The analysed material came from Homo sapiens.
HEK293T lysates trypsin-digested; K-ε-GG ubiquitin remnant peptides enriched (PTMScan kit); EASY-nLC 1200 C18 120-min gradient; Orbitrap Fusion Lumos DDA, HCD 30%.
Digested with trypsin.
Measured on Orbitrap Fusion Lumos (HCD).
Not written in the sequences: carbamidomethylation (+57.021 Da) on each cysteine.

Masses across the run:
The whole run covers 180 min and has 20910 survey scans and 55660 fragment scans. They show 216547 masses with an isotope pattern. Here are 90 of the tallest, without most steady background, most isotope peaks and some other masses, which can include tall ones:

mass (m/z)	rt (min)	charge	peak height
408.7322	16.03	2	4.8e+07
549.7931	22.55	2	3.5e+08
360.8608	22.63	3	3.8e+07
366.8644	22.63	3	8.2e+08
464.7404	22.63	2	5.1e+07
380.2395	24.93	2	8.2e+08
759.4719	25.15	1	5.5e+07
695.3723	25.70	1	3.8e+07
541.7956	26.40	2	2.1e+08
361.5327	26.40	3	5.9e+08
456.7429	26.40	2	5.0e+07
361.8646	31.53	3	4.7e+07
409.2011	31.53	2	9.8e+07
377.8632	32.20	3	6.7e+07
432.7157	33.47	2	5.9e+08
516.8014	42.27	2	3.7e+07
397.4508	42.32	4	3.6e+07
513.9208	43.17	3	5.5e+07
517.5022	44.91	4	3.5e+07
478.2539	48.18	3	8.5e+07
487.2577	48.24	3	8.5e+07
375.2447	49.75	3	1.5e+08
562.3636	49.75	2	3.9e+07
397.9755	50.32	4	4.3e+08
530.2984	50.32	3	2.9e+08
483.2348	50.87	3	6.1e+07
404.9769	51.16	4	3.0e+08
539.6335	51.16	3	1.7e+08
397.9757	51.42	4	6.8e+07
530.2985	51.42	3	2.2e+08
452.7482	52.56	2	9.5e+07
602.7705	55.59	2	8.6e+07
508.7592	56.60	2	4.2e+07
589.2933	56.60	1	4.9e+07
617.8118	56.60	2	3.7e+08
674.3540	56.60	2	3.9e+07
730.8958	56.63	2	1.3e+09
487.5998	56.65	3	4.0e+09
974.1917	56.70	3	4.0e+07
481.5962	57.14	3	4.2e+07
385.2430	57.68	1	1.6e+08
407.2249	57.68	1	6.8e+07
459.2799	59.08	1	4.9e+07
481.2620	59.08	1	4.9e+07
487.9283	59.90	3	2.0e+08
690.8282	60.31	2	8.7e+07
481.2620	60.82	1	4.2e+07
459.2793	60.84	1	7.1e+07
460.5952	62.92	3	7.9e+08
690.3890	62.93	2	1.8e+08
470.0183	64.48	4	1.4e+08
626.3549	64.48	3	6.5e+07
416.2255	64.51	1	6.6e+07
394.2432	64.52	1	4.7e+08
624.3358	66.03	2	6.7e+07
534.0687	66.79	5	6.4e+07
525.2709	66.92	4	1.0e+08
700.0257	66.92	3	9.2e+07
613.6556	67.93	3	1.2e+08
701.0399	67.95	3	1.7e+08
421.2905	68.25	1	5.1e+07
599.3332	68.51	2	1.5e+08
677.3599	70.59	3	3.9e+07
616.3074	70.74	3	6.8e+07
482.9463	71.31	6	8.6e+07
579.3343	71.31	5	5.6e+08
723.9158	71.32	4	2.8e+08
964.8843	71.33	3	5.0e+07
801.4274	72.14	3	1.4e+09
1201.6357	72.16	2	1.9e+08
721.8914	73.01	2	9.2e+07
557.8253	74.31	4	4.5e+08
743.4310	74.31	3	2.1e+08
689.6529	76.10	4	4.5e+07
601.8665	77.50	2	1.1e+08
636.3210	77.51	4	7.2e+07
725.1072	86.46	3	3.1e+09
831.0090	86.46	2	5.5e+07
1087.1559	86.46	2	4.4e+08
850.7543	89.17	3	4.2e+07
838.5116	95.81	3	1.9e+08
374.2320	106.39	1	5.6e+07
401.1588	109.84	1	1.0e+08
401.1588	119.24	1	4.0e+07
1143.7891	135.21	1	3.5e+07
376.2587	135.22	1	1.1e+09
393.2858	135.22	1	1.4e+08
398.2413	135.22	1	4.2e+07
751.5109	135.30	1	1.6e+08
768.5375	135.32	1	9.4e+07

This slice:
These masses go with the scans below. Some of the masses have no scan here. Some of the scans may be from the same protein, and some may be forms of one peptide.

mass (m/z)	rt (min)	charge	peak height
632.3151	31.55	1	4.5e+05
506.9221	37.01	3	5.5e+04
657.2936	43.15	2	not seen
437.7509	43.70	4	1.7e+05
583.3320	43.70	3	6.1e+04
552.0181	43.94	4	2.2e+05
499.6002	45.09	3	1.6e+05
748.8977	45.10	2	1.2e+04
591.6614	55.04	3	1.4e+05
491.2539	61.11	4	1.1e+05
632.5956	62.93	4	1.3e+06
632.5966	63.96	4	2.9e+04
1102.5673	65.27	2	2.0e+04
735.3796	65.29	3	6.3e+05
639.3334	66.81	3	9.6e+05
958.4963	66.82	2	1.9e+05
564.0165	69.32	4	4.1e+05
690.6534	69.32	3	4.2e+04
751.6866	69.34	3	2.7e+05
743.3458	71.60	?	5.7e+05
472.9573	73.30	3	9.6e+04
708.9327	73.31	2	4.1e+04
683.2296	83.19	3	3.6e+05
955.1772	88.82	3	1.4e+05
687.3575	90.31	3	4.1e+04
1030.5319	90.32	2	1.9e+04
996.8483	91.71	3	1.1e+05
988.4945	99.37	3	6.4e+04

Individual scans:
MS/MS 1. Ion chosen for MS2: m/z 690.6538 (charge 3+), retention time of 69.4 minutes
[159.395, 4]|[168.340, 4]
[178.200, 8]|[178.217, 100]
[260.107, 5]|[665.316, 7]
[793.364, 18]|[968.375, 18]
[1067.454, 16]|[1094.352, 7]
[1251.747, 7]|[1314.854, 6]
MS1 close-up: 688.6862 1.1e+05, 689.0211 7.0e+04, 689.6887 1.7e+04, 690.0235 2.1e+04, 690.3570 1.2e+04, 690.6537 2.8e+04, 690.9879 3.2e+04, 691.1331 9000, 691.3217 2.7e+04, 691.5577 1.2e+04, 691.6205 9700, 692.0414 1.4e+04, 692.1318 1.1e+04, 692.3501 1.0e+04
Top hit: K(+114.04)AMGYQPLVTMDDAMER [fairly confident]
Protein: Sterol-4-alpha-carboxylate 3-dehydrogenase, decarboxylating (NSDHL, Q15738)
Peak assignments: {"y8": 968.375, "y9": 1067.454, "b5": 665.316, "b6": 793.364, "AMG internal": 260.107}

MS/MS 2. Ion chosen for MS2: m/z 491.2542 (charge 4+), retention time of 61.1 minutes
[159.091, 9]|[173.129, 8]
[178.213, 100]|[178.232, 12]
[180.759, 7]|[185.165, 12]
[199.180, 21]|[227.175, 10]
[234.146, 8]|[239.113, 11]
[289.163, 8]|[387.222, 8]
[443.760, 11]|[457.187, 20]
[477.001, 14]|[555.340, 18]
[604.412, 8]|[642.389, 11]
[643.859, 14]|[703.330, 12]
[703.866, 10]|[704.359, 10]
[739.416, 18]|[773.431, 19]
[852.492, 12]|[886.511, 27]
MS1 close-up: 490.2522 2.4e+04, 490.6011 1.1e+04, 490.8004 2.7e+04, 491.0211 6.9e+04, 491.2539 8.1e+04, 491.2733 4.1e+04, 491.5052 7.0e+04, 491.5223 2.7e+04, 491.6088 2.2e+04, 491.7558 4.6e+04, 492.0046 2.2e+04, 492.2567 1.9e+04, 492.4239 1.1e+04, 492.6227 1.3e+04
Top hit: HTSMYDK(+114.04)VLMLRPEK [fairly confident]
Protein: General transcription factor 3C polypeptide 5 (GTF3C5, Q9Y5Q8)
Peak assignments: {"y5": 642.389, "y6": 773.431, "y6^2": 387.222, "y7": 886.511, "y7^2": 443.760, "b2": 239.113, "b4": 457.187}

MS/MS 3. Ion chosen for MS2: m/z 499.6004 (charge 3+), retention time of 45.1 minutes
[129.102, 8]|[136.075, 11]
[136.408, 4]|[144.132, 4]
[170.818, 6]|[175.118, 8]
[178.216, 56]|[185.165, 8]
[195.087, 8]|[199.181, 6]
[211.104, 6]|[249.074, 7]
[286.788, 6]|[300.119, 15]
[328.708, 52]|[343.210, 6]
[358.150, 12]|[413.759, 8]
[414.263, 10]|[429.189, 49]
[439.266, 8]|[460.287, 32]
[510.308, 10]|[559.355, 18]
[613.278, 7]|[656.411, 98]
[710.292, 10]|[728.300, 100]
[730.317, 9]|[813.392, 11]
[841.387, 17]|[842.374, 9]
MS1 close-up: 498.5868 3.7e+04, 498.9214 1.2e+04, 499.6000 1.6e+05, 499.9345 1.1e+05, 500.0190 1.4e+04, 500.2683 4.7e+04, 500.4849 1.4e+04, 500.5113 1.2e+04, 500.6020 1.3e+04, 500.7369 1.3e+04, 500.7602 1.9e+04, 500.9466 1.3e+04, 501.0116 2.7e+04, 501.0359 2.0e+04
Top hit: HGYAPSDLPVK(+114.04)AK [fairly confident] / HGYAPSDLPVKAK(+114.04) [doubtful]
Protein: General transcription factor 3C polypeptide 5 (GTF3C5, Q9Y5Q8)
Peak assignments (top candidate): {"y3": 460.287, "y4": 559.355, "y5": 656.411, "y5^2": 328.708, "b2": 195.087, "b3": 358.150, "b4": 429.189, "b6": 613.278, "b7": 728.300, "b8": 841.387, "y1-H2O": 129.102, "b7-H2O": 710.292, "a8": 813.392, "PSD internal": 300.119, "PVK(+114.04) internal": 439.266, "PVK(+114.04)A internal": 510.308, "Imm-Y": 136.075}

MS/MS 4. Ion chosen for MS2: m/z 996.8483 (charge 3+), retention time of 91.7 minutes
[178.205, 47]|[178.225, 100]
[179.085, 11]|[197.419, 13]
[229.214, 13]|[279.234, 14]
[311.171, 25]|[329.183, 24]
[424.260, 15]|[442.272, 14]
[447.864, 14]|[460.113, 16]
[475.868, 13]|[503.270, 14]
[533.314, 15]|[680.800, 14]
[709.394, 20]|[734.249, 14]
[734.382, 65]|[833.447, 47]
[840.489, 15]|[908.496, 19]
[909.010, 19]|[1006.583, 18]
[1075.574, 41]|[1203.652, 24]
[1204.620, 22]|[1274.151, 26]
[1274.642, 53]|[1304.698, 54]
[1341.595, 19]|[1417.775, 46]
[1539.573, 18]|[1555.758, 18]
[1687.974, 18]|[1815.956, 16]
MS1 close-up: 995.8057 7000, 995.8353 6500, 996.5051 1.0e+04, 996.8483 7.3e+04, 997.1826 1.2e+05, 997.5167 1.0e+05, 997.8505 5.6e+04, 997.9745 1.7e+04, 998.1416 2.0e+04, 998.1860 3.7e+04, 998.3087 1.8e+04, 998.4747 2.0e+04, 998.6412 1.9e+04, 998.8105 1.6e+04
Top hit: LGGTIDDCELVEGLVLTQK(+114.04)VSNSGITR [fairly confident]
Protein: T-complex protein 1 subunit delta (CCT4, P50991)
Peak assignments: {"y5": 533.314, "y7": 734.382, "y8": 833.447, "y9": 1075.574, "y10": 1203.652, "y11": 1304.698, "y12": 1417.775, "y12^2": 709.394, "y16^2": 908.496, "y22^2": 1274.151, "b4": 329.183, "b5": 442.272, "b4-H2O": 311.171, "b5-H2O": 424.260, "b13-H2O": 1341.595, "y22^2 13C": 1274.642}

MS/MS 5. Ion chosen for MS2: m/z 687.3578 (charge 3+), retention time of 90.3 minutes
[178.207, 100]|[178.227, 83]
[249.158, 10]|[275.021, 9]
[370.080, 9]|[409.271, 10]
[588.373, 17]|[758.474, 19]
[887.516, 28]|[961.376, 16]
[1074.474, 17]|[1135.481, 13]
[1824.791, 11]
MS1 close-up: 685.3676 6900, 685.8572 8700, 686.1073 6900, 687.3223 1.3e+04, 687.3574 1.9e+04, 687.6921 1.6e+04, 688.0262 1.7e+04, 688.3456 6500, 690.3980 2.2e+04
Top hit: LGGTIDDCELVEGLVLTQK [fairly confident]
Protein: T-complex protein 1 subunit delta (CCT4, P50991)
Peak assignments: {"y5": 588.373, "y7": 758.474, "y8": 887.516, "b10": 1074.474}

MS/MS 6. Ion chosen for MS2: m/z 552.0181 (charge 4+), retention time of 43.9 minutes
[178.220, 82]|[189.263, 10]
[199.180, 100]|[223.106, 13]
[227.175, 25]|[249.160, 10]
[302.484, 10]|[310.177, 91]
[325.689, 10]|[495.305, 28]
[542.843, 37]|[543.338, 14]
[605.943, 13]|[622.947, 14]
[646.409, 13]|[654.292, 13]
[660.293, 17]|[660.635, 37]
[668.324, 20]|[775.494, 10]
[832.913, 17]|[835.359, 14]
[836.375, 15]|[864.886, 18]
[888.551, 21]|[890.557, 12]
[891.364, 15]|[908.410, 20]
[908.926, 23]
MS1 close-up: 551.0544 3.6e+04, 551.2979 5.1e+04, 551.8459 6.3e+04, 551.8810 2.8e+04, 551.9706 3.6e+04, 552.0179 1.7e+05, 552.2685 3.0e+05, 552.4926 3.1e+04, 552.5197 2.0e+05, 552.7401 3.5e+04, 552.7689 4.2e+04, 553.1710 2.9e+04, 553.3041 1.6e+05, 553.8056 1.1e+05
Top hit: LIYSGK(+114.04)QM(+15.99)NDEKTAADYK [tentative] / LIYSGKQM(+15.99)NDEK(+114.04)TAADYK [doubtful]
Protein: Ubiquitin-like protein NEDD8 (NEDD8, Q15843)
Peak assignments (top candidate): {"y2": 310.177, "y6": 668.324, "y13^2": 836.375, "y14^2": 864.886, "y15^2": 908.410, "y15^3": 605.943, "y16^3": 660.293, "b2": 227.175, "a2": 199.180}

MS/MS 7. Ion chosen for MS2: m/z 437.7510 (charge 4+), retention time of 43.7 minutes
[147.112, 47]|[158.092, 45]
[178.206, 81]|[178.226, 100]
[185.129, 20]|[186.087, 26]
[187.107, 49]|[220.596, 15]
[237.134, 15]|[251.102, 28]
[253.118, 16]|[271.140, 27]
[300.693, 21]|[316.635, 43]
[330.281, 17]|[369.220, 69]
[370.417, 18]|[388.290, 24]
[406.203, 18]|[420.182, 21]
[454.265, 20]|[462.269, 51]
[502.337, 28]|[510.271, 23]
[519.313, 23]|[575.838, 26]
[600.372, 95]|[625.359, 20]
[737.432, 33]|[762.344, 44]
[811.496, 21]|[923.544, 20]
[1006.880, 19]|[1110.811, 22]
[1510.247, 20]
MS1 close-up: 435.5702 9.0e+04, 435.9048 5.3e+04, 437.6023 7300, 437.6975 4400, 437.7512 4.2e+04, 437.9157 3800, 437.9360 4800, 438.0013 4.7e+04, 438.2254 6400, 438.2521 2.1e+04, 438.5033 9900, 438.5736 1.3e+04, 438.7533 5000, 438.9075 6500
Top hit: NAVK(+114.04)ANISVHPDKLK [confident]
Protein: General transcription factor 3C polypeptide 5 (GTF3C5, Q9Y5Q8)
Peak assignments: {"y1": 147.112, "y3": 388.290, "y5": 600.372, "y5^2": 300.693, "y6": 737.432, "y6^2": 369.220, "y8": 923.544, "y8^2": 462.269, "y10^2": 575.838, "b2": 186.087, "b4-NH3": 510.271, "a2": 158.092, "SV internal": 187.107, "VH internal": 237.134, "PDKL internal": 454.265}

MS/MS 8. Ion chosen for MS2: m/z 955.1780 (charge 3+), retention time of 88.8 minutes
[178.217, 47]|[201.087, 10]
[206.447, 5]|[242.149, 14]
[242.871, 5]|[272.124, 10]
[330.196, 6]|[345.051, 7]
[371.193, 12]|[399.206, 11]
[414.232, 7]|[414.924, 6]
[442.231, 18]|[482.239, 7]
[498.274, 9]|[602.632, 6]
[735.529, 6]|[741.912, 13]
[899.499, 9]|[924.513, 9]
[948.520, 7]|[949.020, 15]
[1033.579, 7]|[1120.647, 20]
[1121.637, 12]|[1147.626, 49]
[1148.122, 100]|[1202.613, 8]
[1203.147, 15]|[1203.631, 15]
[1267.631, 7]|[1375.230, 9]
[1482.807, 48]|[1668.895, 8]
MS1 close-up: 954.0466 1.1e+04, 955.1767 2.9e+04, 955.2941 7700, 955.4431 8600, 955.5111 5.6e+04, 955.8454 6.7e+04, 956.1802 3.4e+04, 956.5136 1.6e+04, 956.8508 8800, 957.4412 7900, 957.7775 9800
Top hit: GLAEAQPMAVVQSVPGAHPVPVYAFSIK [fairly confident]
Protein: Protein PML (PML, P29590)
Peak assignments: {"y7^2": 414.232, "y8": 924.513, "y10": 1120.647, "y14": 1482.807, "y14^2": 741.912, "y16": 1668.895, "y18^2": 948.520, "y20^2": 1033.579, "y22^2": 1147.626, "b3": 242.149, "b4": 371.193, "b5": 442.231, "y3-NH3": 330.196, "y23-NH3^2": 1203.147, "AE internal": 201.087, "AEA internal": 272.124, "PMAV internal": 399.206, "PMAVV internal": 498.274, "y18^2 13C": 949.020, "y22^2 13C": 1148.122}

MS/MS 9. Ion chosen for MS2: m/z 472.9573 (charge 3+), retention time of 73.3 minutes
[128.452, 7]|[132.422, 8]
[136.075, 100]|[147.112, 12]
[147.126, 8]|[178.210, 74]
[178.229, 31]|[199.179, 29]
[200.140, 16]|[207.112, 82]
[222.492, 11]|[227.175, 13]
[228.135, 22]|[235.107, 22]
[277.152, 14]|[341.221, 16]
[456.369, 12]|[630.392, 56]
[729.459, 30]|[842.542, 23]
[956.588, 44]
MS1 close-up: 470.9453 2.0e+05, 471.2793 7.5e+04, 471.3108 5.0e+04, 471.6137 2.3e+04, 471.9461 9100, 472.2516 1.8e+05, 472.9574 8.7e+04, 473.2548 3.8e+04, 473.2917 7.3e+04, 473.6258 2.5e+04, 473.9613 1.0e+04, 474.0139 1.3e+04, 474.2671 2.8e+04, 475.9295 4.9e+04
Top hit: AYILNLVK(+114.04)QIK [fairly confident]
Protein: T-complex protein 1 subunit delta (CCT4, P50991)
Peak assignments: {"y1": 147.112, "y4": 630.392, "y5": 729.459, "y6": 842.542, "y7": 956.588, "b2": 235.107, "a2": 207.112, "IL-CO internal": 199.179, "LN-CO internal": 200.140, "IL internal": 227.175, "LN internal": 228.135, "YI internal": 277.152, "Imm-Y": 136.075}

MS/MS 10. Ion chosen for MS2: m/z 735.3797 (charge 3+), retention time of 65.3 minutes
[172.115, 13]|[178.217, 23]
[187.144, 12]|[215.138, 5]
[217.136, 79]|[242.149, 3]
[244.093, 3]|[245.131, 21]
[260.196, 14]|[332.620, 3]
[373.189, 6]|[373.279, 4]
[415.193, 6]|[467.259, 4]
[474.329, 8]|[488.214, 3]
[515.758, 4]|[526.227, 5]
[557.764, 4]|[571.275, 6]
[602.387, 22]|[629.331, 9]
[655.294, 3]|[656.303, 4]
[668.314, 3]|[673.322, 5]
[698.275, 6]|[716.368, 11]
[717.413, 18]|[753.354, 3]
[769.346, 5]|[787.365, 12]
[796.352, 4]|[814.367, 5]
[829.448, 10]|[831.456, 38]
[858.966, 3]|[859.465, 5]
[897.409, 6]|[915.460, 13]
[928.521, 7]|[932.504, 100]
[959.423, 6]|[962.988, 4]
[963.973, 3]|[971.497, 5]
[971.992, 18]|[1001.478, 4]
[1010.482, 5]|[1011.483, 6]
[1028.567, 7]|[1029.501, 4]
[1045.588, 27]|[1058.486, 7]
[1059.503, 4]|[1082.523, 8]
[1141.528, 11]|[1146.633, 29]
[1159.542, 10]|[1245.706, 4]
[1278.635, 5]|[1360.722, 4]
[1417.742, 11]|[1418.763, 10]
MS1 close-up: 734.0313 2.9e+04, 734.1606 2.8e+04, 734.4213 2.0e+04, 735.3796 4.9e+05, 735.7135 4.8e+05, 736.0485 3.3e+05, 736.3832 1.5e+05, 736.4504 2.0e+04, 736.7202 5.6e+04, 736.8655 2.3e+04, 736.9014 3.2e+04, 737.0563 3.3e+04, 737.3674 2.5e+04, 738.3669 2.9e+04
Top hit: MIQDGK(+114.04)GDVTITNDGATILK [confident]
Protein: T-complex protein 1 subunit delta (CCT4, P50991)
Peak assignments: {"y2": 260.196, "y3": 373.279, "y3^2": 187.144, "y4": 474.329, "y6": 602.387, "y7": 717.413, "y8": 831.456, "y9": 932.504, "y10": 1045.588, "y11": 1146.633, "y12": 1245.706, "y13": 1360.722, "y14": 1417.742, "y16^2": 858.966, "b2": 245.131, "b3": 373.189, "b4": 488.214, "b6": 787.365, "b8": 959.423, "b9": 1058.486, "b10": 1159.542, "b19^2": 1029.501, "y10-NH3": 1028.567, "y18-H2O^2": 971.497, "y18-NH3^2": 971.992, "b10-H2O": 1141.528, "b10-H2O^2": 571.275, "b18-H2O^2": 963.973, "a2": 217.136, "TI internal": 215.138, "IQ internal": 242.149, "QD internal": 244.093, "DGK(+114.04) internal": 415.193, "y16^2 13C": 859.465}

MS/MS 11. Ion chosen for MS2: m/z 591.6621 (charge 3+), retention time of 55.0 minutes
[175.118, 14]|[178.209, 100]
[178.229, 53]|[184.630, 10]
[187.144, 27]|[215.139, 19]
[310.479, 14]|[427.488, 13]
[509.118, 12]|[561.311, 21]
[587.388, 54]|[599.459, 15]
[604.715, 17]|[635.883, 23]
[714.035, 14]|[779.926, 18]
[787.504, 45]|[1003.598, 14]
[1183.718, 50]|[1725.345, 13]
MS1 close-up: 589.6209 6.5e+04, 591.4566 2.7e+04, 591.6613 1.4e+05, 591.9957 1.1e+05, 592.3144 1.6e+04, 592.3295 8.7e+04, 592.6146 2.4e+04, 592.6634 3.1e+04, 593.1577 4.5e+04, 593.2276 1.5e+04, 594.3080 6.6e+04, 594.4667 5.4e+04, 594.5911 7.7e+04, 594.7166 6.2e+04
Top hit: ITGCASPGK(+114.04)TVTIVVR [fairly confident]
Protein: T-complex protein 1 subunit delta (CCT4, P50991)
Peak assignments: {"y1": 175.118, "y5": 587.388, "y7": 787.504, "y10": 1183.718, "y11^2": 635.883, "y14^2": 779.926, "b2": 215.139, "a2": 187.144}

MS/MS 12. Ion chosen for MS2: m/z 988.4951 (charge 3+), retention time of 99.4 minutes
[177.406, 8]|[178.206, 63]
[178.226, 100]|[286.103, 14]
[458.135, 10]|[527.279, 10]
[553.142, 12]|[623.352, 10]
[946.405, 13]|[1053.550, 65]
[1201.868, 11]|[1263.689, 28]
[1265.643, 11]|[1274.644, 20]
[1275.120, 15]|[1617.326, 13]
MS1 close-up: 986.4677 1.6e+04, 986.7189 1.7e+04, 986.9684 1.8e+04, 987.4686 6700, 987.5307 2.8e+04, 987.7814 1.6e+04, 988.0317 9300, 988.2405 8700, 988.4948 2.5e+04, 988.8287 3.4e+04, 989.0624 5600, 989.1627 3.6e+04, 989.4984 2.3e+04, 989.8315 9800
Top hit: DSTLGGK(+114.04)AFHITNDEPIPFWTFLSR [tentative]
Protein: Sterol-4-alpha-carboxylate 3-dehydrogenase, decarboxylating (NSDHL, Q15738), if the peptide is right
Peak assignments: {"y5": 623.352, "y8": 1053.550, "y8^2": 527.279, "y10": 1263.689, "y21-NH3^2": 1265.643, "b3-H2O": 286.103}

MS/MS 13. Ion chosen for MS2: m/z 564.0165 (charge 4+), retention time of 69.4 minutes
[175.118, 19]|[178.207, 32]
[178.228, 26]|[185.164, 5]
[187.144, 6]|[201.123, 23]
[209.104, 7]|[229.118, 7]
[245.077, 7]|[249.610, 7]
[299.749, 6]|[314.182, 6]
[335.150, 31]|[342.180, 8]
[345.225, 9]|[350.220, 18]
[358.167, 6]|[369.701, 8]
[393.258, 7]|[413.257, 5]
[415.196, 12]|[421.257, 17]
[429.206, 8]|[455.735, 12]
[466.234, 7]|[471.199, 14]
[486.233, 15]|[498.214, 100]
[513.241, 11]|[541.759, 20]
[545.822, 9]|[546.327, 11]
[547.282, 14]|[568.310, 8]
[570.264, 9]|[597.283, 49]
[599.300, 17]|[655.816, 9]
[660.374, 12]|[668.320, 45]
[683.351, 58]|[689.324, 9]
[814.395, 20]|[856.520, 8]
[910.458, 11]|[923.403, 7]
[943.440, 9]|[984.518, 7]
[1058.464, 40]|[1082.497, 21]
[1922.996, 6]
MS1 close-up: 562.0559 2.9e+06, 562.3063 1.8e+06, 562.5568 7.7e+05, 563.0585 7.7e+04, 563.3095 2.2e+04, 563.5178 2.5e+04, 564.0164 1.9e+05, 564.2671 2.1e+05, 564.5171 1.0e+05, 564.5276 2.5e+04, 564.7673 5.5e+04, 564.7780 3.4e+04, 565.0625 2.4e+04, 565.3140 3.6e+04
Top hit: IVHAFDMEDLGDK(+114.04)AVYCR [confident]
Protein: CDGSH iron-sulfur domain-containing protein 1 (CISD1, Q9NZ45)
Peak assignments: {"y1": 175.118, "y2": 335.150, "y3": 498.214, "y3^2": 249.610, "y4": 597.283, "y5": 668.320, "y6": 910.458, "y6^2": 455.735, "y7^2": 513.241, "y8": 1082.497, "y8^2": 541.759, "y10^2": 655.816, "b3": 350.220, "b4": 421.257, "b6": 683.351, "b6^2": 342.180, "b7": 814.395, "b8": 943.440, "b9": 1058.464, "a2": 185.164, "DL-CO internal": 201.123, "HA internal": 209.104, "DL internal": 229.118, "ED internal": 245.077, "K(+114.04)A internal": 314.182, "GDK(+114.04) internal": 415.196, "HAFD internal": 471.199, "GDK(+114.04)A internal": 486.233}

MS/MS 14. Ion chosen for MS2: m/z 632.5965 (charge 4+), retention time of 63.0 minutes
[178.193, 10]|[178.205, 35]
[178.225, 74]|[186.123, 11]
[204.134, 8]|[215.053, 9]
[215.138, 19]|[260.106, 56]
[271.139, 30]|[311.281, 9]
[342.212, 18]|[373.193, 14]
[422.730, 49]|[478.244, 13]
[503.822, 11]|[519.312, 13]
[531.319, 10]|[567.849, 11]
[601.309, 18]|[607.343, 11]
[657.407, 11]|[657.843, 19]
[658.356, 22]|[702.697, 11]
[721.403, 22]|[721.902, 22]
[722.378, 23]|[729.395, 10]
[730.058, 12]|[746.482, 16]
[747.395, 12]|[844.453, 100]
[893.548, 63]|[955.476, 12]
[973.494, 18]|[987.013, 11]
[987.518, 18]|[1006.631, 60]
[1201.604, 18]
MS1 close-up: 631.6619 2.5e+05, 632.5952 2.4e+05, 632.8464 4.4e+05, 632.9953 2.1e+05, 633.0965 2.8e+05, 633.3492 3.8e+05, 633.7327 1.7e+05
Top hit: VK(+114.04)TLTGKEIEIDIEPTDKVER [fairly confident]
Protein: Ubiquitin-like protein NEDD8 (NEDD8, Q15843)
Peak assignments: {"y4": 531.319, "y6": 747.395, "y7": 844.453, "y7^2": 422.730, "y8": 973.494, "y10": 1201.604, "y10^2": 601.309, "y11^2": 657.843, "y12^2": 722.378, "y19^3": 729.395, "b2": 342.212, "b10^2": 607.343, "b12^2": 721.403, "y8-H2O": 955.476, "y8-H2O^2": 478.244, "b12^2 13C": 721.902}

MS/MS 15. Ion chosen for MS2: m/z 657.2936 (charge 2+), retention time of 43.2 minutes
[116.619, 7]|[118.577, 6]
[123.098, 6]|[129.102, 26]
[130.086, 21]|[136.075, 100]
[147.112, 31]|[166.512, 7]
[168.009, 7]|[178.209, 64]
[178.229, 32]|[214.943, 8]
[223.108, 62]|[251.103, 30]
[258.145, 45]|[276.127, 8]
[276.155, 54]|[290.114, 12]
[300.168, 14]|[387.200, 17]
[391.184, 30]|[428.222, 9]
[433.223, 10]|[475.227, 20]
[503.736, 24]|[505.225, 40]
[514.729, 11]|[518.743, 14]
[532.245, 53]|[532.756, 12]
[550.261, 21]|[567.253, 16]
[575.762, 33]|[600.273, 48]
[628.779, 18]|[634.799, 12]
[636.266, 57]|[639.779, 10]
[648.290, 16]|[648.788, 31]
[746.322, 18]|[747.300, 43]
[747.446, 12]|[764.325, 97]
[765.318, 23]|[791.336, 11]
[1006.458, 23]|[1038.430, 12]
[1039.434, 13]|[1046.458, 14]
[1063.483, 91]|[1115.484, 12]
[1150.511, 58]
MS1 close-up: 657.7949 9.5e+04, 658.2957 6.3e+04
Top hit: YSGK(+114.04)QMNDEK [confident]
Protein: Ubiquitin-like protein NEDD8 (NEDD8, Q15843)
Peak assignments: {"y1": 147.112, "y2": 276.155, "y3": 391.184, "y4": 505.225, "y5": 636.266, "y6": 764.325, "y7": 1006.458, "y7^2": 503.736, "y8": 1063.483, "y8^2": 532.245, "y9": 1150.511, "y9^2": 575.762, "b2": 251.103, "b4": 550.261, "b8": 1038.430, "y1-H2O": 129.102, "y1-NH3": 130.086, "y2-H2O": 258.145, "y6-NH3": 747.300, "y8-NH3": 1046.458, "y9-NH3^2": 567.253, "b3-H2O": 290.114, "a2": 223.108, "prec-H2O^2": 648.290, "GK(+114.04) internal": 300.168, "SGK(+114.04) internal": 387.200, "GK(+114.04)Q internal": 428.222, "Imm-Y": 136.075, "b8 13C": 1039.434}

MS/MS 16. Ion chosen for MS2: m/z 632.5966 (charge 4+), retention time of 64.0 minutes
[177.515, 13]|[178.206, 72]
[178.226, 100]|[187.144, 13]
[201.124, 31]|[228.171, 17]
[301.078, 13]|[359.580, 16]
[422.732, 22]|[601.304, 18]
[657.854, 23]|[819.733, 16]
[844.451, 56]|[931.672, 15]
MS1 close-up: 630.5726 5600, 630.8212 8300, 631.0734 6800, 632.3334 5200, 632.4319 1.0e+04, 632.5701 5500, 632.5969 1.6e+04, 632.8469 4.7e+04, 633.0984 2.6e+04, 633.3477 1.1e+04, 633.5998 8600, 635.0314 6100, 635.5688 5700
Same precursor as scan 14. A modification may sit on another residue here, which would move the fragments between the two sites. Shared peaks include that scan's y7, y7^2, y10^2 and y11^2.
Top hit: VKTLTGK(+114.04)EIEIDIEPTDKVER [tentative] / VK(+114.04)TLTGKEIEIDIEPTDKVER [doubtful]
Protein: Ubiquitin-like protein NEDD8 (NEDD8, Q15843), if the peptide is right
Peak assignments (top candidate): {"y7": 844.451, "y7^2": 422.732, "y10^2": 601.304, "y11^2": 657.854, "b2": 228.171}

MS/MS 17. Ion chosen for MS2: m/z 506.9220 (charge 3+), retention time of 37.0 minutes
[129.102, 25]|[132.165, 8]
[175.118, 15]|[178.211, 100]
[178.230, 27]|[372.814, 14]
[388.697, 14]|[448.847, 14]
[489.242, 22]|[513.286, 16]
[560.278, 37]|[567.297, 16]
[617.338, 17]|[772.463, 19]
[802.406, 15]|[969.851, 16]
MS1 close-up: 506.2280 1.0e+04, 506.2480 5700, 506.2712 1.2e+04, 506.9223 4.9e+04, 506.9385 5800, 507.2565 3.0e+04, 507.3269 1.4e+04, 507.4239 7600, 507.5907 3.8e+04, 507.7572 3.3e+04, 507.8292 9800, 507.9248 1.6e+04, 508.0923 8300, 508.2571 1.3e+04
Top hit: ETISTANK(+114.04)ANAER [fairly confident]
Protein: Kinetochore protein Spc25 (SPC25, Q9HBM1)
Peak assignments: {"y1": 175.118, "y4": 489.242, "y5": 560.278, "y6": 802.406}

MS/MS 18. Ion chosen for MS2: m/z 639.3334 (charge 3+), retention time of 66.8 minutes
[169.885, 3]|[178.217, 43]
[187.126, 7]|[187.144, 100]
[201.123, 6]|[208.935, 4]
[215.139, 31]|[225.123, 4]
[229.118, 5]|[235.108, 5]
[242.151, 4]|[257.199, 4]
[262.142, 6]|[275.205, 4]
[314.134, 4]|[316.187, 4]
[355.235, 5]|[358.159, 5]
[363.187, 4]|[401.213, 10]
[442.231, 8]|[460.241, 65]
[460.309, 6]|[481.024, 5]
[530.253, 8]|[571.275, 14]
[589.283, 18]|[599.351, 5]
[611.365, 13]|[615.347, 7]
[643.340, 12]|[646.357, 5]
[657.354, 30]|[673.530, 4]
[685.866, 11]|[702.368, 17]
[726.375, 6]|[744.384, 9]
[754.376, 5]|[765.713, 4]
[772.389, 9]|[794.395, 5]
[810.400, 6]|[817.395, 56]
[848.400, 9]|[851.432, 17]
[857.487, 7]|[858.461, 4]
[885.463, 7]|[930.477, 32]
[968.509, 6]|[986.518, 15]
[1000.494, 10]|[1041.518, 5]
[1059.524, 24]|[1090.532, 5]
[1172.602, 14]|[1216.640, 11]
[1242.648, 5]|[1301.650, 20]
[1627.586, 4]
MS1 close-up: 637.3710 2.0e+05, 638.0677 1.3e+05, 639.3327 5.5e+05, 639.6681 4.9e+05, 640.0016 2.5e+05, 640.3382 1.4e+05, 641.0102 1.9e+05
Top hit: TLTGK(+114.04)EIEIDIEPTDK [confident]
Protein: Ubiquitin-like protein NEDD8 (NEDD8, Q15843)
Peak assignments: {"y2": 262.142, "y3": 363.187, "y4": 460.241, "y5": 589.283, "y6": 702.368, "y7": 817.395, "y8": 930.477, "y9": 1059.524, "y10": 1172.602, "y11": 1301.650, "y14^2": 851.432, "b2": 215.139, "b3": 316.187, "b5": 615.347, "b6": 744.384, "b8": 986.518, "y4-H2O": 442.231, "y5-H2O": 571.275, "y9-H2O": 1041.518, "b6-H2O": 726.375, "b8-H2O": 968.509, "a2": 187.144, "ID-CO internal": 201.123, "ID internal": 229.118, "PTD internal": 314.134, "EID internal": 358.159, "TGK(+114.04) internal": 401.213}

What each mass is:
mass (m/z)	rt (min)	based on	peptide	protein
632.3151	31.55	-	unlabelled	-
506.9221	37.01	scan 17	ETISTANK(+114.04)ANAER	SPC25
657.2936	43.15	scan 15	YSGK(+114.04)QMNDEK	NEDD8
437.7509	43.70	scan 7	NAVK(+114.04)ANISVHPDKLK	GTF3C5
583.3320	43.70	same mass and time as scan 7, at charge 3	NAVK(+114.04)ANISVHPDKLK	GTF3C5
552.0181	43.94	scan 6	LIYSGK(+114.04)QM(+15.99)NDEKTAADYK (site uncertain)	NEDD8
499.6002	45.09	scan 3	HGYAPSDLPVK(+114.04)AK (site uncertain)	GTF3C5
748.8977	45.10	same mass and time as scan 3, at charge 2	HGYAPSDLPVK(+114.04)AK (site uncertain)	GTF3C5
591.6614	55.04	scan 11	ITGCASPGK(+114.04)TVTIVVR	CCT4
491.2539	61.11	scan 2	HTSMYDK(+114.04)VLMLRPEK	GTF3C5
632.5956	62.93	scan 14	VK(+114.04)TLTGKEIEIDIEPTDKVER	NEDD8
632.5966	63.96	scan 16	VKTLTGK(+114.04)EIEIDIEPTDKVER (uncertain)	NEDD8, if the peptide is right
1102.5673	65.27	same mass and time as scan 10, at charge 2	MIQDGK(+114.04)GDVTITNDGATILK	CCT4
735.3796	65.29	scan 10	MIQDGK(+114.04)GDVTITNDGATILK	CCT4
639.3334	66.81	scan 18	TLTGK(+114.04)EIEIDIEPTDK	NEDD8
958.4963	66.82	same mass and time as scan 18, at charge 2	TLTGK(+114.04)EIEIDIEPTDK	NEDD8
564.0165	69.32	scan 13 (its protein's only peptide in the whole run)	IVHAFDMEDLGDK(+114.04)AVYCR	CISD1 (rests on one peptide)
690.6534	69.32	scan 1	K(+114.04)AMGYQPLVTMDDAMER	NSDHL
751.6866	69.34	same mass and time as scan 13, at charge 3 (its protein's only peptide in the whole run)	IVHAFDMEDLGDK(+114.04)AVYCR	CISD1 (rests on one peptide)
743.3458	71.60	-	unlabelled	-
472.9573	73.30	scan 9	AYILNLVK(+114.04)QIK	CCT4
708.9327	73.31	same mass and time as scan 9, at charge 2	AYILNLVK(+114.04)QIK	CCT4
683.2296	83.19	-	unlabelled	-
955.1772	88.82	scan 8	GLAEAQPMAVVQSVPGAHPVPVYAFSIK	PML
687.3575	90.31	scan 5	LGGTIDDCELVEGLVLTQK	CCT4
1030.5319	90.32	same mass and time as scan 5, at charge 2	LGGTIDDCELVEGLVLTQK	CCT4
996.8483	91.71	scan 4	LGGTIDDCELVEGLVLTQK(+114.04)VSNSGITR	CCT4
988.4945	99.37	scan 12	DSTLGGK(+114.04)AFHITNDEPIPFWTFLSR (uncertain)	NSDHL, if the peptide is right

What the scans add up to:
- Scans 2, 3 and 7: 3 peptides of General transcription factor 3C polypeptide 5 (GTF3C5, Q9Y5Q8). These scans cover residues 142-156, 267-281 and 329-341 of its 519 residues.
- Scans 4, 5, 9, 10 and 11: 5 peptides of T-complex protein 1 subunit delta (CCT4, P50991). These scans cover residues 60-79, 214-240, 281-291 and 376-391 of its 539 residues.
- Scans 6, 14, 15 and 18: 4 peptides of Ubiquitin-like protein NEDD8 (NEDD8, Q15843). These scans cover residues 5-25 and 43-60 of its 81 residues. Scan 16 may belong here too.